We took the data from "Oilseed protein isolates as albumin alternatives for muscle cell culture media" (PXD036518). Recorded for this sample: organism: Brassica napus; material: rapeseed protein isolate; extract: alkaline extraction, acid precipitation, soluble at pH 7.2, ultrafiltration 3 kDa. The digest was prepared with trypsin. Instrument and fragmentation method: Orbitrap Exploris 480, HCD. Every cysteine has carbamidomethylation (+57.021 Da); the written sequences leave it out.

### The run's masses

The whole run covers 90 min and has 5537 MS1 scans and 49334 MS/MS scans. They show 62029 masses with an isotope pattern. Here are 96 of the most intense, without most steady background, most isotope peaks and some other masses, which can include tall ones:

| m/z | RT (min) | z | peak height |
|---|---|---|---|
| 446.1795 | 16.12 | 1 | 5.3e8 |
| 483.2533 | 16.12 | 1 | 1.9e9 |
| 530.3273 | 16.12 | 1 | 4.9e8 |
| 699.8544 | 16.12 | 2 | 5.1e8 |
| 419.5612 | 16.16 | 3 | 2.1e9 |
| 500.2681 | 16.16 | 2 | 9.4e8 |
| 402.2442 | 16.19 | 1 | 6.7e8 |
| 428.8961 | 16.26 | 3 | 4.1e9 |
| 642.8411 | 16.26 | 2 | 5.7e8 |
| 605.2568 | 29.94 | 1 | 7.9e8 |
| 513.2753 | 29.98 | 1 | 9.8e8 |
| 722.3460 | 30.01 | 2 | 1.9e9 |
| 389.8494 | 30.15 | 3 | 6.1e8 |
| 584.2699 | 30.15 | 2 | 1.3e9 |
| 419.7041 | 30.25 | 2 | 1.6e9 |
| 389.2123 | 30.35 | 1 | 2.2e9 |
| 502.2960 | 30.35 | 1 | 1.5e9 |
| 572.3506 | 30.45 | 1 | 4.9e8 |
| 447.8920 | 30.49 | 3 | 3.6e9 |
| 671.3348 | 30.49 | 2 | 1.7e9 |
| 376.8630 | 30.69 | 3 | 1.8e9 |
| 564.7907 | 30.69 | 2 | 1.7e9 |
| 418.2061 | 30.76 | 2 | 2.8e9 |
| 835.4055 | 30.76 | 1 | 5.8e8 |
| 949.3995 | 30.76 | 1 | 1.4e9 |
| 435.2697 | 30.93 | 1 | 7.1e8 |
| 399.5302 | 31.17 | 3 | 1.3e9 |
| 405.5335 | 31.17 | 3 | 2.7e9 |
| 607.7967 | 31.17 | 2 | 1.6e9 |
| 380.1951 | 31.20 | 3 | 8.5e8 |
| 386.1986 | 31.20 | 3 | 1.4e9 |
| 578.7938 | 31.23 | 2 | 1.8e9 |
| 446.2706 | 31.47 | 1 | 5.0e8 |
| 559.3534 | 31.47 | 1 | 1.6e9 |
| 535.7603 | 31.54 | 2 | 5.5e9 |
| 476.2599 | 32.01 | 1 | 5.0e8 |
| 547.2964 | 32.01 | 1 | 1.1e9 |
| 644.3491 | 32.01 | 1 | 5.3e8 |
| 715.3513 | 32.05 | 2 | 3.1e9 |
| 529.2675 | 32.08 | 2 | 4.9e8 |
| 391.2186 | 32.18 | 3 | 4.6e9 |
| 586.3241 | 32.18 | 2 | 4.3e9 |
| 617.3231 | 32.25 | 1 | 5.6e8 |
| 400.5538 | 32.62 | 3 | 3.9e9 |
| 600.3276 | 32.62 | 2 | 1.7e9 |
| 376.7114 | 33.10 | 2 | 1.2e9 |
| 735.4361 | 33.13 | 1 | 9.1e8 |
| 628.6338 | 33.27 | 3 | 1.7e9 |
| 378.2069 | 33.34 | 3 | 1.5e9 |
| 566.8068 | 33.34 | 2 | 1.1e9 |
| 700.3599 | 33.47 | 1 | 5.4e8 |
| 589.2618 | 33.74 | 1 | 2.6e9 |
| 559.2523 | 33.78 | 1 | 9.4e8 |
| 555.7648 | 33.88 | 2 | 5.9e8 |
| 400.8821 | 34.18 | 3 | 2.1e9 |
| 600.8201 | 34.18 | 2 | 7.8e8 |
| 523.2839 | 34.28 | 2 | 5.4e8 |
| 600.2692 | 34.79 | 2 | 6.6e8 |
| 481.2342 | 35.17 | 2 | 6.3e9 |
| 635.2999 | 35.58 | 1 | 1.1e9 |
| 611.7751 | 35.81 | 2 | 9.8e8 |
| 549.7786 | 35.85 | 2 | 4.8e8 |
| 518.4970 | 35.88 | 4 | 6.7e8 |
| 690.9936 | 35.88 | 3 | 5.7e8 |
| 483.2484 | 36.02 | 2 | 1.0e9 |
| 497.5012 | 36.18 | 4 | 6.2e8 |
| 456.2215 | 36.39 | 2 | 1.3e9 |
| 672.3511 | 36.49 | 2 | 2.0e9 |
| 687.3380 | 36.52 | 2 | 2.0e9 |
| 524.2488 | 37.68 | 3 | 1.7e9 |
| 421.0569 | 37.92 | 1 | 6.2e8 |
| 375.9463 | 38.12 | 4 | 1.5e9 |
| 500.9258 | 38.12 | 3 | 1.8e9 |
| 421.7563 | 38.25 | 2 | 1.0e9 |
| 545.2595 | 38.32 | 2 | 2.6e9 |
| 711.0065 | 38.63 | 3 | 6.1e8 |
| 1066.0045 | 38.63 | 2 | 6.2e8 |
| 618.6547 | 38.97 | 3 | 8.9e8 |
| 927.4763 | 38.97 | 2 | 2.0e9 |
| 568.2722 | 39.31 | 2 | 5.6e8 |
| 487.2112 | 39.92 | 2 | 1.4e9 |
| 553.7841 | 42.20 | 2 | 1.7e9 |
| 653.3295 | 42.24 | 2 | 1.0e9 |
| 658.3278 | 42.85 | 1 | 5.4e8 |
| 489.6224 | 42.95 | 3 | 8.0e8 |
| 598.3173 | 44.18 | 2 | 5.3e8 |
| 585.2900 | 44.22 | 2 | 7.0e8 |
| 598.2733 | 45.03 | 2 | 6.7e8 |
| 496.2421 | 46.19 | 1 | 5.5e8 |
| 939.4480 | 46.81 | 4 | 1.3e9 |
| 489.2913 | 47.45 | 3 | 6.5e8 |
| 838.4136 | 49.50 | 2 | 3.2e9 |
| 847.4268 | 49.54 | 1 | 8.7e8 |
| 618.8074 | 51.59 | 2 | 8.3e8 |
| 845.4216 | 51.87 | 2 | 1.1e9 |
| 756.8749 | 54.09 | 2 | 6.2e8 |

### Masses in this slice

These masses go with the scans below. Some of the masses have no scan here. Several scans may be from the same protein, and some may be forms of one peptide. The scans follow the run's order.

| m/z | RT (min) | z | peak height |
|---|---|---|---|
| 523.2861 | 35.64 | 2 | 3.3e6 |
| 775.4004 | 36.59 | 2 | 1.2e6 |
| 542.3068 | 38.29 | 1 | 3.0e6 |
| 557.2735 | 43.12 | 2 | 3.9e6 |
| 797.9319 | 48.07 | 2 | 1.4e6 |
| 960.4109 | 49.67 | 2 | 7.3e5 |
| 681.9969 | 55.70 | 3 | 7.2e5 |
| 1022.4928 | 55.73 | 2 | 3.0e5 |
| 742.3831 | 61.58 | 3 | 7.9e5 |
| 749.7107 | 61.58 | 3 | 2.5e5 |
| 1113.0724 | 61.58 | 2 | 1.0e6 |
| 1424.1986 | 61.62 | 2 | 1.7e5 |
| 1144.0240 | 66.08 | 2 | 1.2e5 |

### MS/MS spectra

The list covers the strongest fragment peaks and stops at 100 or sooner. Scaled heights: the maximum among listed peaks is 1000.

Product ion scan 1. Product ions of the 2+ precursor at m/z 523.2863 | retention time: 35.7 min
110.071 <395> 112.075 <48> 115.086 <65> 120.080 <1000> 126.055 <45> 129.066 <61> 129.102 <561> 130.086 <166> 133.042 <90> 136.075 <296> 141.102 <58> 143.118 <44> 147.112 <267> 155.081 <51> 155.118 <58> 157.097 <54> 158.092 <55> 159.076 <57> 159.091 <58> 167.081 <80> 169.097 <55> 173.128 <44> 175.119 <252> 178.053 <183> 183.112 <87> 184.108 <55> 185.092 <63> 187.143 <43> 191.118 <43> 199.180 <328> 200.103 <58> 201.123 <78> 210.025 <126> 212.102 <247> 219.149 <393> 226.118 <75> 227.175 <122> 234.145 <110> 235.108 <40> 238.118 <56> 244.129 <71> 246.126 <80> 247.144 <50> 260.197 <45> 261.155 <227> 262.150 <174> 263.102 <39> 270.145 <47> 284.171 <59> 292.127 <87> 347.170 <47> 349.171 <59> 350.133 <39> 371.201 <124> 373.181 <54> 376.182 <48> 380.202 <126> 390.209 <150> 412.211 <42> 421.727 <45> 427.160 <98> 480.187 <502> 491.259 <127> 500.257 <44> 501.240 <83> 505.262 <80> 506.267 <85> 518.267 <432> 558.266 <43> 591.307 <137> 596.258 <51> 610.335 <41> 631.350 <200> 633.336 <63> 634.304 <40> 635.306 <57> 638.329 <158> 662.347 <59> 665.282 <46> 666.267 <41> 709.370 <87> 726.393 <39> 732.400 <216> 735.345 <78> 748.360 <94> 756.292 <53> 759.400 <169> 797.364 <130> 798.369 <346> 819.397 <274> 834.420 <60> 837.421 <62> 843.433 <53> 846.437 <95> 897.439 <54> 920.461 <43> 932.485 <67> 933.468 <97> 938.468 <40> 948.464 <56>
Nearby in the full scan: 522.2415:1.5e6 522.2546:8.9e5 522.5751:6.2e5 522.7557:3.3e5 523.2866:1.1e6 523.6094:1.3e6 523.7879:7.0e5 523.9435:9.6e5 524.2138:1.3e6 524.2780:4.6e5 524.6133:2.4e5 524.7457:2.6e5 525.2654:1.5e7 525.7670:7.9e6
Peak labels: 110.071 = Imm-H, 129.102 = y1-H2O, 130.086 = y1-NH3, 136.075 = Imm-Y, 147.112 = y1, 199.180 = a2, 227.175 = b2, 234.145 = y2, 371.201 = y3, 633.336 = y5, 748.360 = y6, 819.397 = y7, 932.485 = y8
Proposed peptides:
1. LLADYVHSK (prob. 0.99)
From: Alpha-galactosidase (DARMORV10_A09P49270.1, A0A816PH61)

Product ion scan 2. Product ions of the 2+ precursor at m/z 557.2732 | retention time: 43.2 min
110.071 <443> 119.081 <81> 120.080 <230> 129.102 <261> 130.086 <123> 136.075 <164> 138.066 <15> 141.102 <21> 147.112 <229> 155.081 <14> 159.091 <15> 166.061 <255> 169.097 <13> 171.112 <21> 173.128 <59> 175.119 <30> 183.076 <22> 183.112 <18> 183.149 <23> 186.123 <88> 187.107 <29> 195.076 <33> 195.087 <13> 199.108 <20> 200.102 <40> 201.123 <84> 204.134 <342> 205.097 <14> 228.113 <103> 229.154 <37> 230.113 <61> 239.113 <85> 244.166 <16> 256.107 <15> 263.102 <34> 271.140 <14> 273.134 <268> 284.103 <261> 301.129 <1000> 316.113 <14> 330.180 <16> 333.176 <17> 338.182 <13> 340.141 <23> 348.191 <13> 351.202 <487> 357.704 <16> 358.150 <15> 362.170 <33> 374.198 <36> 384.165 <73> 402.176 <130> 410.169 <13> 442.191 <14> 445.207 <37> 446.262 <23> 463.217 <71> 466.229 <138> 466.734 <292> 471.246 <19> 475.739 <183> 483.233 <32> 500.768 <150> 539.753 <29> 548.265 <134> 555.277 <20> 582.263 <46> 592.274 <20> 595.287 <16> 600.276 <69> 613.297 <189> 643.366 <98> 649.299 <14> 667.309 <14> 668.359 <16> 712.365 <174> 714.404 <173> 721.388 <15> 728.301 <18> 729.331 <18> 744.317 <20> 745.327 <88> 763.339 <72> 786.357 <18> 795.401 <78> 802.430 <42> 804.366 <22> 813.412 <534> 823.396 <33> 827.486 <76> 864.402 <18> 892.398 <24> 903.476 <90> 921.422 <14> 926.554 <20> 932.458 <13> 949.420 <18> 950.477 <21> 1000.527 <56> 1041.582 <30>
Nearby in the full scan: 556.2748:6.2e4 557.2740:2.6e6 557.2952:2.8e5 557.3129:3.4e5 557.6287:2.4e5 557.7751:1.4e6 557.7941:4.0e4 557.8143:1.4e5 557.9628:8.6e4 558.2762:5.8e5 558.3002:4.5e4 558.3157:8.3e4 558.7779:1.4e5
Peak labels: 110.071 = Imm-H, 120.080 = Imm-F, 129.102 = y1-H2O, 130.086 = y1-NH3, 136.075 = Imm-Y, 147.112 = y1, 173.128 = internal-TV-CO, 183.112 = internal-TV-H2O, 186.123 = y2-H2O, 187.107 = y2-NH3, 201.123 = internal-TV, 204.134 = y2, 205.097 = internal-FG, 239.113 = internal-HT, 263.102 = internal-FD, 273.134 = a2, 301.129 = b2, 330.180 = internal-TVF-H2O, 338.182 = internal-HTV, 348.191 = internal-TVF, 351.202 = y3, 362.170 = internal-VFD, 384.165 = b3-H2O, 402.176 = b3, 410.169 = internal-FDF, 463.217 = internal-TVFD, 466.229 = y4, 466.734 = y8-H2O(2+), 475.739 = y8(2+), 483.233 = b4-H2O, 548.265 = prec-H2O(2+), 595.287 = y5-H2O, 613.297 = y5, 712.365 = y6, 745.327 = b6-H2O, 763.339 = b6, 795.401 = y7-H2O, 813.412 = y7, 892.398 = b7-H2O, 932.458 = y8-H2O, 949.420 = b8-H2O, 950.477 = y8
Proposed peptides:
1. YHTVFDFGK (prob. 0.99)
From: hypothetical protein (BnaA09g47450D, A0A078HBF3)
Probable second peptide in the scan: TQAQAEDVIAGWRPK, charge 3, m/z 557.29; its peaks: 230.113 = b2, 244.166 = y2, 643.366 = y5, 714.404 = y6, 744.317 = b7, 827.486 = y7, 926.554 = y8, 1041.582 = y9

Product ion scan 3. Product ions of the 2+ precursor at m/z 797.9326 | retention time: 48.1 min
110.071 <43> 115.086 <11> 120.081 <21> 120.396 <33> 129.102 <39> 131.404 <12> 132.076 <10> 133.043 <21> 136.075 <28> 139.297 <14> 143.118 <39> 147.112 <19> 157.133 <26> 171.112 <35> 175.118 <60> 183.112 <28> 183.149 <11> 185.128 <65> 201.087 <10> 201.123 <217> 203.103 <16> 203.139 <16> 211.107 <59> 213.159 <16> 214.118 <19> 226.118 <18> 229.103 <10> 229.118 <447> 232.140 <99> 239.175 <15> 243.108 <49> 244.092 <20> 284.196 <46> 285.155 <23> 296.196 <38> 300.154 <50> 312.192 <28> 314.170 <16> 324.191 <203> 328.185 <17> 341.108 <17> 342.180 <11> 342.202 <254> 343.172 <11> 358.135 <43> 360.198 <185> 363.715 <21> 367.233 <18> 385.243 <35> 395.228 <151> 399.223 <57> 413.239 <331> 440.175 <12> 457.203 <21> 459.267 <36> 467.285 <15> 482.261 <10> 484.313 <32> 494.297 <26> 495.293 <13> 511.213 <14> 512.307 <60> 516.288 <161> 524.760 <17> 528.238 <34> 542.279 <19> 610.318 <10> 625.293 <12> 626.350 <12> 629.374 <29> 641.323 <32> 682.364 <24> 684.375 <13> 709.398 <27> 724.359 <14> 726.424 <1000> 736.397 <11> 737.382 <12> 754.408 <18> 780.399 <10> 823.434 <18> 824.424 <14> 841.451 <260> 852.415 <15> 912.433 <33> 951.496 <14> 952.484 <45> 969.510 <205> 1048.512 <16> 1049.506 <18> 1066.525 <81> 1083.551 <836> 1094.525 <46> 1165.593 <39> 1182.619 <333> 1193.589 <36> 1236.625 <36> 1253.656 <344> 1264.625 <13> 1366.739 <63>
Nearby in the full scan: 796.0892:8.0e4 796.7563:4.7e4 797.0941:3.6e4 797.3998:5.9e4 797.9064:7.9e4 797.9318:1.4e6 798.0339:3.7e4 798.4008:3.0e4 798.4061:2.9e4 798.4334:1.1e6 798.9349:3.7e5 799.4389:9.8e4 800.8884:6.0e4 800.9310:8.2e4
Peak labels: 143.118 = internal-AV-CO, 157.133 = internal-IA-CO, 171.112 = internal-AV, 175.118 = y1, 185.128 = internal-IA, 201.123 = a2, 211.107 = b2-H2O, 213.159 = internal-VI, 214.118 = internal-VN, 229.118 = b2, 232.140 = y2, 243.108 = internal-NQ, 244.092 = internal-QD, 284.196 = internal-VIA, 285.155 = internal-AVN, 324.191 = b3-H2O, 342.202 = b3, 343.172 = y3-NH3, 358.135 = internal-NQD, 360.198 = y3, 363.715 = y7(2+), 367.233 = internal-PLGV, 385.243 = a4, 395.228 = b4-H2O, 413.239 = b4, 457.203 = internal-VNQD, 459.267 = y4, 484.313 = a5, 494.297 = b5-H2O, 495.293 = internal-PLGVQ, 512.307 = b5, 516.288 = y5, 542.279 = y10(2+), 626.350 = b6, 629.374 = y6, 709.398 = y7-NH3, 726.424 = y7, 736.397 = b7-H2O, 737.382 = b7-NH3, 754.408 = b7, 823.434 = y8-H2O, 824.424 = y8-NH3, 841.451 = y8, 852.415 = b8-NH3, 951.496 = y9-H2O, 952.484 = y9-NH3, 969.510 = y9, 1066.525 = y10-NH3, 1083.551 = y10, 1165.593 = y11-NH3, 1182.619 = y11, 1236.625 = y12-NH3, 1253.656 = y12, 1366.739 = y13
Proposed peptides:
1. EVIAVNQDPLGVQGR (prob. 0.99)
From: Alpha-galactosidase (DARMORV10_A09P49270.1, A0A816PH61)

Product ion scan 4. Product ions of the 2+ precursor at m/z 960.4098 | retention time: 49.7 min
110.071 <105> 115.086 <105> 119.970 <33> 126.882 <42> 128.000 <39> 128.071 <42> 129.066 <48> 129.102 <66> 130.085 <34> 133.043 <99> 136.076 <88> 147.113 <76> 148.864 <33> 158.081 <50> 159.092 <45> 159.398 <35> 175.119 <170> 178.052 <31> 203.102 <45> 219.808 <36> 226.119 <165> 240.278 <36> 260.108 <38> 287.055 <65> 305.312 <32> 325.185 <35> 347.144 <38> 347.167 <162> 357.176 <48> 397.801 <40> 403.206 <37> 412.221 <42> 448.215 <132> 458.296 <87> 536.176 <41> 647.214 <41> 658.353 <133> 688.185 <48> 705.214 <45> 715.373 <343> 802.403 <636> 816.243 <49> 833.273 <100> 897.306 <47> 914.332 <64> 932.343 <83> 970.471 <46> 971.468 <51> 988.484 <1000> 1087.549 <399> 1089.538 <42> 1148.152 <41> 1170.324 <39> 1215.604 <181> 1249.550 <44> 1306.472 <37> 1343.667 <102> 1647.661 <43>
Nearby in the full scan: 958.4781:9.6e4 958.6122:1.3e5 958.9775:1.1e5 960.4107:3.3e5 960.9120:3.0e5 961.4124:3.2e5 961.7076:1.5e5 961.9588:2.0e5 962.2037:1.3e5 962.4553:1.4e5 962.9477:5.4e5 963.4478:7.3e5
Peak labels: 133.043 = Imm-C(cam), 159.092 = Imm-W, 175.119 = y1, 347.167 = y3, 448.215 = y4, 658.353 = y6, 688.185 = b6-NH3, 705.214 = b6, 715.373 = y7, 802.403 = y8, 816.243 = b7-NH3, 833.273 = b7, 914.332 = b8-H2O, 932.343 = b8, 970.471 = y9-H2O, 971.468 = y9-H2O iso1, 988.484 = y9, 1087.549 = y10, 1215.604 = y11, 1343.667 = y12
Proposed peptides:
1. GEDDCQQVWSGPLTGDR (prob. 0.99)
From: Alpha-galactosidase (DARMORV10_A09P49270.1, A0A816PH61)

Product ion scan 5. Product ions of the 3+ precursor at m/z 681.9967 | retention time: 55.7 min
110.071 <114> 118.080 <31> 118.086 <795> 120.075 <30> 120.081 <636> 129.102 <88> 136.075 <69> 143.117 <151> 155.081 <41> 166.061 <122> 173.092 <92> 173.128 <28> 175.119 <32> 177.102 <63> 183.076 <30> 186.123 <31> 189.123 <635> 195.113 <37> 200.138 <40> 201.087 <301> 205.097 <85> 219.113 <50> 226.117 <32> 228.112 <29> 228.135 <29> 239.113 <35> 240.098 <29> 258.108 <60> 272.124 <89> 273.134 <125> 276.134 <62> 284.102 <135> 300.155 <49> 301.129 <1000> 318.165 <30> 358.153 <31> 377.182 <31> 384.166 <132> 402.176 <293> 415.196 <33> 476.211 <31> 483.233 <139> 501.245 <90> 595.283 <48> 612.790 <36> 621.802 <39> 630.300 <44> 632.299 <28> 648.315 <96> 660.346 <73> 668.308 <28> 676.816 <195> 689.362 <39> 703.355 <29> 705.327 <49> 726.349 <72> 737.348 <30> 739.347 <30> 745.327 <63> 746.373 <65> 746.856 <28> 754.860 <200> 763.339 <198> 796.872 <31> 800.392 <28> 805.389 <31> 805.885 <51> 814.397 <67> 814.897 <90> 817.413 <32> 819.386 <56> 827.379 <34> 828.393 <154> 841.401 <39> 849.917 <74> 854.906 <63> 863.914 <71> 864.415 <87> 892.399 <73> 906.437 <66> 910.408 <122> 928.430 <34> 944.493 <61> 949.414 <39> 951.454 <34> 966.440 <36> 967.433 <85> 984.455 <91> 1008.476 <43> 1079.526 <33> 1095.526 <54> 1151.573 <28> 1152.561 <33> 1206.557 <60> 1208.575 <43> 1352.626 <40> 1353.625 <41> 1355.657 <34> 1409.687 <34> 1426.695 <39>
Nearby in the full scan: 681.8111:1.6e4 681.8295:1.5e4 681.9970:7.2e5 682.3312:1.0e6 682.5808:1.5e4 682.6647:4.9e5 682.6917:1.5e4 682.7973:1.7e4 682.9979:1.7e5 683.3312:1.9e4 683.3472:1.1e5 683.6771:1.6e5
Compared with scan 2, this peptide measures about 930.44 Da heavier. Shared peaks include scan 2's b2, b3 and b6.
Peak labels: 110.071 = Imm-H, 118.086 = y1, 120.081 = Imm-F, 136.075 = Imm-Y, 173.092 = internal-AE-CO, 177.102 = internal-FG-CO, 183.076 = internal-AE-H2O, 186.123 = internal-GK, 189.123 = y2, 200.138 = internal-QV-CO, 201.087 = internal-AE, 205.097 = internal-FG, 219.113 = internal-FA, 228.135 = internal-QV, 239.113 = internal-HT, 240.098 = internal-EQ-H2O, 258.108 = internal-EQ, 272.124 = internal-AEA, 273.134 = a2, 276.134 = internal-GFA, 300.155 = y3-H2O, 301.129 = b2, 318.165 = y3, 384.166 = b3-H2O, 402.176 = b3, 483.233 = b4-H2O, 501.245 = b4, 612.790 = b10(2+), 630.300 = b5-H2O, 648.315 = b5, 668.308 = b11-NH3(2+), 676.816 = b11(2+), 726.349 = b12(2+), 745.327 = b6-H2O, 754.860 = b13(2+), 763.339 = b6, 819.386 = b14-H2O(2+), 828.393 = b14(2+), 854.906 = b15-H2O(2+), 863.914 = b15(2+), 864.415 = b15(2+) iso1, 892.399 = b7-H2O, 910.408 = b7, 928.430 = b16(2+), 949.414 = b8-H2O, 967.433 = b8, 1095.526 = b9, 1206.557 = b10-H2O, 1352.626 = b11, 1353.625 = b11 iso1
Proposed peptides:
1. YHTVFDFGKEQVGFAEAV (prob. 0.99)
From: hypothetical protein (BnaA09g47450D, A0A078HBF3)

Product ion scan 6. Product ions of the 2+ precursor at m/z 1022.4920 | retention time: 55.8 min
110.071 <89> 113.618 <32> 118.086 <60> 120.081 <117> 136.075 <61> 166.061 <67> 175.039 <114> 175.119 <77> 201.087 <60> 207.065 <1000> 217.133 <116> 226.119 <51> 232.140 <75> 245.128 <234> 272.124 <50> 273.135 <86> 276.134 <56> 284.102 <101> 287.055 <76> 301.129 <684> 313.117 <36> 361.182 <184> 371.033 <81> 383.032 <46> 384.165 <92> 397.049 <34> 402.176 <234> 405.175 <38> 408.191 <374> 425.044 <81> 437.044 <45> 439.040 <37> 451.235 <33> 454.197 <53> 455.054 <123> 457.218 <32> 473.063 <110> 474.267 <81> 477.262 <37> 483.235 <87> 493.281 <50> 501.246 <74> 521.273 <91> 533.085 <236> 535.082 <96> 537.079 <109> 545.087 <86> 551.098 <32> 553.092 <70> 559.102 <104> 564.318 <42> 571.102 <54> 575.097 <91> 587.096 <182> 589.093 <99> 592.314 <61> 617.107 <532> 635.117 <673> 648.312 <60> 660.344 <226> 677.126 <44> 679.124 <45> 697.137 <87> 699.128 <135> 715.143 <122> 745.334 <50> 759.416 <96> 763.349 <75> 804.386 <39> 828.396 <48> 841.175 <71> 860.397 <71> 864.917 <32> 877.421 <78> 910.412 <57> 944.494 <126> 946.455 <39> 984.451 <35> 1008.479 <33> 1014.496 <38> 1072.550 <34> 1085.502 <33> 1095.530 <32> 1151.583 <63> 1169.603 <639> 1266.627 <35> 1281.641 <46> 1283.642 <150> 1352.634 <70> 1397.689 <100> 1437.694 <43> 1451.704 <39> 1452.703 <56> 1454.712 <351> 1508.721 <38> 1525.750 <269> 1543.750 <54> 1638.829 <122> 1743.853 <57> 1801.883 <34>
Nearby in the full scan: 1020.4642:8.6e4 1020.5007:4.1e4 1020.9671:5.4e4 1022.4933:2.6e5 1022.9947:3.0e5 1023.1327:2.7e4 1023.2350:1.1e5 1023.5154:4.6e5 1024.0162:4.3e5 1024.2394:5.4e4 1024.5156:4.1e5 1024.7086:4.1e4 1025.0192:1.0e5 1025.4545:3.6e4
The same neutral mass as scan 5, at another charge and at about the same time. Recurring here: that scan's b4, b5, b6, b7, b9, b11, b14(2+) and y1.
Peak labels: 110.071 = Imm-H, 118.086 = y1, 120.081 = Imm-F, 136.075 = Imm-Y, 272.124 = internal-AEA, 273.135 = a2, 276.134 = internal-GFA, 301.129 = b2, 384.165 = b3-H2O, 402.176 = b3, 405.175 = internal-GFAE, 483.235 = b4-H2O, 501.246 = b4, 648.312 = b5, 745.334 = b6-H2O, 763.349 = b6, 828.396 = b14(2+), 910.412 = b7, 1095.530 = b9, 1281.641 = y12, 1352.634 = b11, 1451.704 = b12, 1452.703 = b12 iso1, 1508.721 = b13, 1525.750 = y14-H2O, 1543.750 = y14, 1743.853 = y16
Proposed peptides:
1. YHTVFDFGKEQVGFAEAV (prob. 0.99)
From: hypothetical protein (BnaA09g47450D, A0A078HBF3)

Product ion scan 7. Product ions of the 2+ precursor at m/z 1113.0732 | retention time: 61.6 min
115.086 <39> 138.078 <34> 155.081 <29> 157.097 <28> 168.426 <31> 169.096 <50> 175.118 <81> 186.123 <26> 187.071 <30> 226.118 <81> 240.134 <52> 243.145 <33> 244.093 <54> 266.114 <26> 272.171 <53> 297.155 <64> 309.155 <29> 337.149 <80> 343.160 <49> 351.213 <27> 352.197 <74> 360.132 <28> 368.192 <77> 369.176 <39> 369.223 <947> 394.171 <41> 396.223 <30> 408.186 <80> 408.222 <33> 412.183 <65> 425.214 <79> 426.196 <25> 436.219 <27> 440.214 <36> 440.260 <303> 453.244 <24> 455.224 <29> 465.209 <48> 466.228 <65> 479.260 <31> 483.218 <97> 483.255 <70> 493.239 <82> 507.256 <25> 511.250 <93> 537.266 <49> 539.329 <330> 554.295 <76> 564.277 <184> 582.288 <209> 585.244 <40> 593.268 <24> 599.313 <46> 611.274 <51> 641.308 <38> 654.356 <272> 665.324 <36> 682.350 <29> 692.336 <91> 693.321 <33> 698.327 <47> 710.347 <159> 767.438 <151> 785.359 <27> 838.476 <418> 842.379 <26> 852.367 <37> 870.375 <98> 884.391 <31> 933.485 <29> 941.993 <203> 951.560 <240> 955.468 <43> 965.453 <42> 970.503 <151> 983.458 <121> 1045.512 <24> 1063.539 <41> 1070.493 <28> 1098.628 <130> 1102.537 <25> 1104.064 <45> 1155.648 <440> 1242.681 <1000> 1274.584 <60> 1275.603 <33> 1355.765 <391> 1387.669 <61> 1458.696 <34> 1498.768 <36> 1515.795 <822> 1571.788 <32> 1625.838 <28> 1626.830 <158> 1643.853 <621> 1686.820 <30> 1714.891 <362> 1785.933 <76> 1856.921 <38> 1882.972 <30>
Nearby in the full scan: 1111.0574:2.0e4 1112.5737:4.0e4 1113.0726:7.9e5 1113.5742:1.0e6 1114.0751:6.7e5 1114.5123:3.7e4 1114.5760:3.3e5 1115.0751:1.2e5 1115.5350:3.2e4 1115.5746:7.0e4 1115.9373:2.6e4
Peak labels: 155.081 = internal-GP, 157.097 = b2, 169.096 = internal-PA, 175.118 = y1, 187.071 = internal-GE, 226.118 = internal-GPA, 240.134 = internal-PAA, 244.093 = internal-GEG, 272.171 = y2, 297.155 = internal-GPAA, 343.160 = b4, 351.213 = y3-H2O, 352.197 = y3-NH3, 360.132 = internal-AQC, 368.192 = internal-PAAQ, 369.223 = y3, 440.214 = b5, 440.260 = y4, 483.255 = a6, 493.239 = b6-H2O, 511.250 = b6, 539.329 = y5, 554.295 = a7, 564.277 = b7-H2O, 582.288 = b7, 641.308 = internal-PAAQCI, 654.356 = y6, 682.350 = a8, 692.336 = b8-H2O, 693.321 = b8-NH3, 710.347 = b8, 767.438 = y7, 838.476 = y8, 842.379 = a9, 852.367 = b9-H2O, 870.375 = b9, 933.485 = y18-NH3(2+), 941.993 = y18(2+), 951.560 = y9, 955.468 = a10, 965.453 = b10-H2O, 970.503 = y19(2+), 983.458 = b10, 1063.539 = y21(2+), 1070.493 = b11, 1098.628 = y10, 1104.064 = prec-H2O(2+), 1155.648 = y11, 1242.681 = y12, 1274.584 = b13, 1355.765 = y13, 1387.669 = b14, 1458.696 = b15, 1498.768 = y14-NH3, 1515.795 = y14, 1571.788 = b16, 1625.838 = y15-H2O, 1626.830 = y15-NH3, 1643.853 = y15, 1686.820 = b17, 1714.891 = y16, 1785.933 = y17, 1856.921 = b19, 1882.972 = y18
Proposed peptides:
1. VGEGPAAQCISGFIALDVAPPR (prob. 0.99)
From: hypothetical protein (BnaA09g47450D, A0A078HBF3)

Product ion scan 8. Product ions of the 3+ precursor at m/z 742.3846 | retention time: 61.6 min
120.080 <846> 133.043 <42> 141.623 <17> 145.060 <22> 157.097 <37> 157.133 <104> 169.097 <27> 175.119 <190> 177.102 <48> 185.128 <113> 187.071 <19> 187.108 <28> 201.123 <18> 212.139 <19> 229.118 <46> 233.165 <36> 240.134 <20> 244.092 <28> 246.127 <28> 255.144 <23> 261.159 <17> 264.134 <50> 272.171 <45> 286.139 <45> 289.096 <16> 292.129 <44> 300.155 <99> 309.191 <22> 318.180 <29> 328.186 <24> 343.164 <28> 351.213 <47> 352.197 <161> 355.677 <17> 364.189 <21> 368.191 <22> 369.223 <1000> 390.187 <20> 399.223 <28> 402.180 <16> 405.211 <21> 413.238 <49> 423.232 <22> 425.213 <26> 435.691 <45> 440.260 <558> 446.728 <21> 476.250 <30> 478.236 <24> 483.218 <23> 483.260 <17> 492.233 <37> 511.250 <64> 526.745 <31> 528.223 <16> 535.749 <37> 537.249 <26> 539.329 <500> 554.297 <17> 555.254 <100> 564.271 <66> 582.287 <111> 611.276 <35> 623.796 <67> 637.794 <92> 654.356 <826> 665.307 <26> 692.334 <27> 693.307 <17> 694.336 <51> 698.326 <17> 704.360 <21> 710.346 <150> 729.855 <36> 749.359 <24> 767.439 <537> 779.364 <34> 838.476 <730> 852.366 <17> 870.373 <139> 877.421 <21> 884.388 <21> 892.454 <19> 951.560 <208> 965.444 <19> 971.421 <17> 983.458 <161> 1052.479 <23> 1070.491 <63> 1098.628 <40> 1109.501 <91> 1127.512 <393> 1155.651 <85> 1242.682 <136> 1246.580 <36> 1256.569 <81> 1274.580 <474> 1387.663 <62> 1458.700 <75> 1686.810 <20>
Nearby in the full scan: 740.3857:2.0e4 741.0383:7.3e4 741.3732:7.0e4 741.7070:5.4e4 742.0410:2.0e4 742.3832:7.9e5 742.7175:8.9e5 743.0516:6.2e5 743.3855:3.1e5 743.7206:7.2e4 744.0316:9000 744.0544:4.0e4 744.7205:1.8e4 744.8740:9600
Same neutral mass as scan 7, at another charge and at about the same time. Recurring here: scan 7's y5, y6, y7, y8, y9, y10, y11 and y12.
Peak labels: 120.080 = Imm-F, 133.043 = Imm-C(cam), 145.060 = internal-SG, 157.097 = b2, 157.133 = internal-IA-CO, 169.097 = internal-PA, 175.119 = y1, 185.128 = internal-IA, 187.071 = internal-GE, 201.123 = internal-IS, 229.118 = internal-LD, 233.165 = internal-FI-CO, 240.134 = internal-PAA, 244.092 = internal-GEG, 255.144 = y2-NH3, 261.159 = internal-FI, 272.171 = y2, 286.139 = b3, 289.096 = internal-QC, 292.129 = internal-SGF, 300.155 = internal-ALD, 318.180 = internal-GFI, 328.186 = internal-LDV, 343.164 = b4, 351.213 = y3-H2O, 352.197 = y3-NH3, 368.191 = internal-PAAQ, 369.223 = y3, 399.223 = internal-ALDV, 402.180 = internal-QCI, 405.211 = internal-ISGF, 413.238 = internal-IALD, 423.232 = y4-NH3, 440.260 = y4, 511.250 = b6, 528.223 = internal-PAAQC, 539.329 = y5, 564.271 = b7-H2O, 582.287 = b7, 654.356 = y6, 692.334 = b8-H2O, 710.346 = b8, 767.439 = y7, 838.476 = y8, 852.366 = b9-H2O, 870.373 = b9, 951.560 = y9, 965.444 = b10-H2O, 983.458 = b10, 1052.479 = b11-H2O, 1070.491 = b11, 1098.628 = y10, 1109.501 = b12-H2O, 1127.512 = b12, 1155.651 = y11, 1242.682 = y12, 1246.580 = a13, 1256.569 = b13-H2O, 1274.580 = b13, 1387.663 = b14, 1458.700 = b15, 1686.810 = b17
Proposed peptides:
1. VGEGPAAQCISGFIALDVAPPR (prob. 0.99)
From: hypothetical protein (BnaA09g47450D, A0A078HBF3)

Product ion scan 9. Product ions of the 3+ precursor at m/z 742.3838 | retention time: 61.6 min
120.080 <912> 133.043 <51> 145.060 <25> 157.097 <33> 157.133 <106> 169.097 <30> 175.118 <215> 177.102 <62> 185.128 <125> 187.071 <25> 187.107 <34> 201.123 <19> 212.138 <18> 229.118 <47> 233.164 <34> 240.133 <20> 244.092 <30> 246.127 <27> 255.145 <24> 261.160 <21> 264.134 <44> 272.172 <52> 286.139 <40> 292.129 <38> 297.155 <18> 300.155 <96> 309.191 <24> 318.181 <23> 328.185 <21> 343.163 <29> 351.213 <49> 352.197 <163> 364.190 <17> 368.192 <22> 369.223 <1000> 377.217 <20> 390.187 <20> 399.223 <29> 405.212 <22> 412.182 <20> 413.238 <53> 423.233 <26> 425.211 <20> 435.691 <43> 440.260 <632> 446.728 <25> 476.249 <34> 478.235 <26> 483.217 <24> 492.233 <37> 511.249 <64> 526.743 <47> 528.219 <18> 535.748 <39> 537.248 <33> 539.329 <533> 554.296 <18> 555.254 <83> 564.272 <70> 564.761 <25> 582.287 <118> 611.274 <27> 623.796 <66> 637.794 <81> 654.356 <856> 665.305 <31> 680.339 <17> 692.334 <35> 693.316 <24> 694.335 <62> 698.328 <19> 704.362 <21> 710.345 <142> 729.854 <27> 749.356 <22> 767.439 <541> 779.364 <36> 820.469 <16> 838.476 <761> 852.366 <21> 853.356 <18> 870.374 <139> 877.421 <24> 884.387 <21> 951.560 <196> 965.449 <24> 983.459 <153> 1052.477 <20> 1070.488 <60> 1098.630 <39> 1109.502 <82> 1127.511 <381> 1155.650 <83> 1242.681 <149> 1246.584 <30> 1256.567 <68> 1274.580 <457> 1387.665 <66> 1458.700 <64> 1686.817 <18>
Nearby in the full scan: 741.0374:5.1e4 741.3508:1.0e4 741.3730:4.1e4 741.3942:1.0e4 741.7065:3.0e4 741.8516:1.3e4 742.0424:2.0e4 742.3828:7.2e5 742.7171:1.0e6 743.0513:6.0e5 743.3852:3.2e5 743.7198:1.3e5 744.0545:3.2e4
Same neutral mass as scan 7, at another charge and at about the same time. The peaks in common include scan 7's y5, y6, y7, y8, y9, y10, y11 and y12.
Peak labels: 120.080 = Imm-F, 133.043 = Imm-C(cam), 145.060 = internal-SG, 157.097 = b2, 157.133 = internal-IA-CO, 169.097 = internal-PA, 175.118 = y1, 185.128 = internal-IA, 187.071 = internal-GE, 201.123 = internal-IS, 229.118 = internal-LD, 233.164 = internal-FI-CO, 240.133 = internal-PAA, 244.092 = internal-GEG, 255.145 = y2-NH3, 261.160 = internal-FI, 272.172 = y2, 286.139 = b3, 292.129 = internal-SGF, 297.155 = internal-GPAA, 300.155 = internal-ALD, 318.181 = internal-GFI, 328.185 = internal-LDV, 343.163 = b4, 351.213 = y3-H2O, 352.197 = y3-NH3, 368.192 = internal-PAAQ, 369.223 = y3, 399.223 = internal-ALDV, 405.212 = internal-ISGF, 413.238 = internal-IALD, 423.233 = y4-NH3, 440.260 = y4, 511.249 = b6, 528.219 = internal-PAAQC, 539.329 = y5, 554.296 = a7, 564.272 = b7-H2O, 582.287 = b7, 654.356 = y6, 692.334 = b8-H2O, 693.316 = b8-NH3, 710.345 = b8, 767.439 = y7, 820.469 = y8-H2O, 838.476 = y8, 852.366 = b9-H2O, 853.356 = b9-NH3, 870.374 = b9, 951.560 = y9, 965.449 = b10-H2O, 983.459 = b10, 1052.477 = b11-H2O, 1070.488 = b11, 1098.630 = y10, 1109.502 = b12-H2O, 1127.511 = b12, 1155.650 = y11, 1242.681 = y12, 1246.584 = a13, 1256.567 = b13-H2O, 1274.580 = b13, 1387.665 = b14, 1458.700 = b15, 1686.817 = b17
Proposed peptides:
1. VGEGPAAQCISGFIALDVAPPR (prob. 0.99)
From: hypothetical protein (BnaA09g47450D, A0A078HBF3)

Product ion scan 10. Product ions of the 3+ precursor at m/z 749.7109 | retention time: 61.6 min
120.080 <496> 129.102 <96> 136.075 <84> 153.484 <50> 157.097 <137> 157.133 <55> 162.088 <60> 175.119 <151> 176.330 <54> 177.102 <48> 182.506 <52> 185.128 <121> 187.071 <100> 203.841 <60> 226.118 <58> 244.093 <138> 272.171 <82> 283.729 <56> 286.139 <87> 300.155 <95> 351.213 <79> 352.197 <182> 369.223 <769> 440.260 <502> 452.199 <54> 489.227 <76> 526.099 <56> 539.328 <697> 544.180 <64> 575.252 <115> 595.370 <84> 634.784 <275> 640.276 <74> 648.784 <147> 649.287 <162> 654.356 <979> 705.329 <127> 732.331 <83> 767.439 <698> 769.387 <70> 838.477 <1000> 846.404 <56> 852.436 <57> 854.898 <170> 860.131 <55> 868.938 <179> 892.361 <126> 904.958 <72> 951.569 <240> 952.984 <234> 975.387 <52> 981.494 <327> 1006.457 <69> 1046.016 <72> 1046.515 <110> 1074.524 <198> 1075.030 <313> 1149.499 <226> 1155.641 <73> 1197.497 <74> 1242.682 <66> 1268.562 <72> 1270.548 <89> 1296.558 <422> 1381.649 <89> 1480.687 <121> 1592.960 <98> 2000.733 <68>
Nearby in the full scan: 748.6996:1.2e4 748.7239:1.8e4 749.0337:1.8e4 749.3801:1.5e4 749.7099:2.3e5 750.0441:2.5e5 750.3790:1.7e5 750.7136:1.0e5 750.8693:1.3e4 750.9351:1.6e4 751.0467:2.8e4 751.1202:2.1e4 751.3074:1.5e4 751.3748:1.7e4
Peak labels: no ion series assigned
Proposed peptides: unassigned

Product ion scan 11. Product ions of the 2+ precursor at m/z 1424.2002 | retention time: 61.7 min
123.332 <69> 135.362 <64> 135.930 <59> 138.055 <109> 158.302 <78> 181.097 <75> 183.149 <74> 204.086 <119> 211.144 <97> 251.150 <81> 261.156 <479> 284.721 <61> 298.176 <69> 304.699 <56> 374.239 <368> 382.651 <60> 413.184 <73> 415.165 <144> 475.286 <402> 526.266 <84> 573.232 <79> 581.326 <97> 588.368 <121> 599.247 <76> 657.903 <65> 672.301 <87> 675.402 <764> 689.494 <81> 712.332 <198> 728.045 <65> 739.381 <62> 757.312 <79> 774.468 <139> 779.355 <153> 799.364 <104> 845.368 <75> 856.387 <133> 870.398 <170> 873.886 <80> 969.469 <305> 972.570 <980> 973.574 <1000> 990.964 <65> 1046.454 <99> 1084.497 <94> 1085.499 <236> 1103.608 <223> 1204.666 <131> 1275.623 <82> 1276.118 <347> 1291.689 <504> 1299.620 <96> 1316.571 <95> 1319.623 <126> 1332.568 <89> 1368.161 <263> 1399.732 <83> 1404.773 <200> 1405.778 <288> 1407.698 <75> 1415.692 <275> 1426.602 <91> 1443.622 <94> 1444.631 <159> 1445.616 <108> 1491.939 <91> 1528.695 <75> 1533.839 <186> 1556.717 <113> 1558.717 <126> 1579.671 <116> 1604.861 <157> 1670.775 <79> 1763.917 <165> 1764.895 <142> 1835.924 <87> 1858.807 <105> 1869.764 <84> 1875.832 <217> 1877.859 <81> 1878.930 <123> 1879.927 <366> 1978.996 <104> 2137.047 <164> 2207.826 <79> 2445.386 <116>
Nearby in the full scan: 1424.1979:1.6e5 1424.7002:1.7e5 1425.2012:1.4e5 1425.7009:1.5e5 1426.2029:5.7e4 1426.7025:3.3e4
Peak labels: 183.149 = a2, 211.144 = b2, 261.156 = y3, 298.176 = b3, 374.239 = y4, 413.184 = internal-PSPM, 415.165 = internal-PMGE, 475.286 = y5, 526.266 = b5, 573.232 = internal-PMGESA, 588.368 = y6, 599.247 = internal-PSPMGE, 675.402 = y7, 712.332 = b7, 774.468 = y8, 799.364 = b8, 870.398 = b9, 969.469 = b10, 972.570 = y10, 973.574 = y10 iso1, 1084.497 = b11, 1103.608 = y11, 1204.666 = y12, 1275.623 = y25(2+), 1291.689 = y13, 1404.773 = y14, 1405.778 = y14 iso1, 1415.692 = prec-NH3(2+), 1426.602 = b14-NH3, 1443.622 = b14, 1444.631 = b14 iso1, 1556.717 = b15, 1763.917 = y17, 1858.807 = b18-NH3, 1875.832 = b18, 1878.930 = y18
Proposed peptides:
1. LPSPMGESAVDCAQLSTMPTVSLTIGGK (prob. 0.50)
2. IPSPMGESAVDCAQLSTMPTVSLTIGGK (prob. 0.50)
From: hypothetical protein (BnaA09g47450D, A0A078HBF3)

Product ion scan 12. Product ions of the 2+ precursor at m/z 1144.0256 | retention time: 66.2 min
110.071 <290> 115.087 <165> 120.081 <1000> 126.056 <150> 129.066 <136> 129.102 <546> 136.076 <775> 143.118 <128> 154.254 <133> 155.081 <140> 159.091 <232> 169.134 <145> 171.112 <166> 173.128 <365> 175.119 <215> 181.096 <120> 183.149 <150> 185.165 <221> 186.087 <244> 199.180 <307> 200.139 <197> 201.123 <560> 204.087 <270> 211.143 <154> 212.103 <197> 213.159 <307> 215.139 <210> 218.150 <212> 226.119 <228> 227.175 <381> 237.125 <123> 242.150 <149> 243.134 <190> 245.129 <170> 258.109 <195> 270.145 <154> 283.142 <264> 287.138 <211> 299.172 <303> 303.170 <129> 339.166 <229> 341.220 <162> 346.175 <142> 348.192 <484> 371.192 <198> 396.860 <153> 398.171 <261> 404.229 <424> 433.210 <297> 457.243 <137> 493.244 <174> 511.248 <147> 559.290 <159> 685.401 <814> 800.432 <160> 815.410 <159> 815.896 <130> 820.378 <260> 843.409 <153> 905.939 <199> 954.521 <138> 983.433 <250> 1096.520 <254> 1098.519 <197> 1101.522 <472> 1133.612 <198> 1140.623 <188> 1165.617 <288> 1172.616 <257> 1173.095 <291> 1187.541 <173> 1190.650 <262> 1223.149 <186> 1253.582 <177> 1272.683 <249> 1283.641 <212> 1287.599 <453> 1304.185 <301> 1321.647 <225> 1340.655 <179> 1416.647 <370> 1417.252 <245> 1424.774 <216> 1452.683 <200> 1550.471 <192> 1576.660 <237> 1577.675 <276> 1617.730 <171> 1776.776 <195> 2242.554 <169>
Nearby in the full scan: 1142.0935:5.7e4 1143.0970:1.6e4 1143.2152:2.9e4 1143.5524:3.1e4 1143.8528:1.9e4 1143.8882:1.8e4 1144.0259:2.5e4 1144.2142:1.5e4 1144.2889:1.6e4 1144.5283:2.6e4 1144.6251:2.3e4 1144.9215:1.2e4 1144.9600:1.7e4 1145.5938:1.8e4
Peak labels: 120.081 = Imm-F, 129.102 = y1-H2O, 136.076 = Imm-Y, 159.091 = Imm-W, 173.128 = a2, 200.139 = y2-H2O, 201.123 = b2, 218.150 = y2, 348.192 = b3, 398.171 = internal-FYS, 404.229 = y3, 493.244 = b4-H2O, 511.248 = b4, 685.401 = y6, 800.432 = y7, 1101.522 = y10, 1287.599 = y11, 1416.647 = y12, 1576.660 = y13, 1577.675 = y13 iso1, 1776.776 = y15
Proposed peptides:
1. SIFYSLCEWGEDDPALWAK (prob. 0.99)
From: a variant or close relative of Alpha-galactosidase (DARMORV10_A09P49270.1, A0A816PH61)

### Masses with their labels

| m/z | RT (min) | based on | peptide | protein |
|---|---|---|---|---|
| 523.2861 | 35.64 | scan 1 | LLADYVHSK | Alpha-galactosidase (A0A816PH61) |
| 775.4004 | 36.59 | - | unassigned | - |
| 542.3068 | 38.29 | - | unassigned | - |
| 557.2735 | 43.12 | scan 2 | YHTVFDFGK | hypothetical protein (A0A078HBF3) |
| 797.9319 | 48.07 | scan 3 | EVIAVNQDPLGVQGR | Alpha-galactosidase (A0A816PH61) |
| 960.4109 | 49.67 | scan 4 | GEDDCQQVWSGPLTGDR | Alpha-galactosidase (A0A816PH61) |
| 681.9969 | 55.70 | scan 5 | YHTVFDFGKEQVGFAEAV | hypothetical protein (A0A078HBF3) |
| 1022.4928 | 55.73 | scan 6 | YHTVFDFGKEQVGFAEAV | hypothetical protein (A0A078HBF3) |
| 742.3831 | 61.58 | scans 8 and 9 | VGEGPAAQCISGFIALDVAPPR | hypothetical protein (A0A078HBF3) |
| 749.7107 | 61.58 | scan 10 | unassigned | - |
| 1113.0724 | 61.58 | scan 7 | VGEGPAAQCISGFIALDVAPPR | hypothetical protein (A0A078HBF3) |
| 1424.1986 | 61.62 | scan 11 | LPSPMGESAVDCAQLSTMPTVSLTIGGK (I or L uncertain) | hypothetical protein (A0A078HBF3) |
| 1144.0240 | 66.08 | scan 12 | SIFYSLCEWGEDDPALWAK | a variant or close relative of Alpha-galactosidase (A0A816PH61) |

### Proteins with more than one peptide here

- Scans 1, 3, 4 and 12: 4 peptides of Alpha-galactosidase (DARMORV10_A09P49270.1, A0A816PH61) or of its close relatives.
- Scans 2, 5, 6, 7, 8, 9 and 11: 4 peptides of hypothetical protein (BnaA09g47450D, A0A078HBF3). These scans cover residues 523-550, 563-584 and 598-615 of its 615 residues.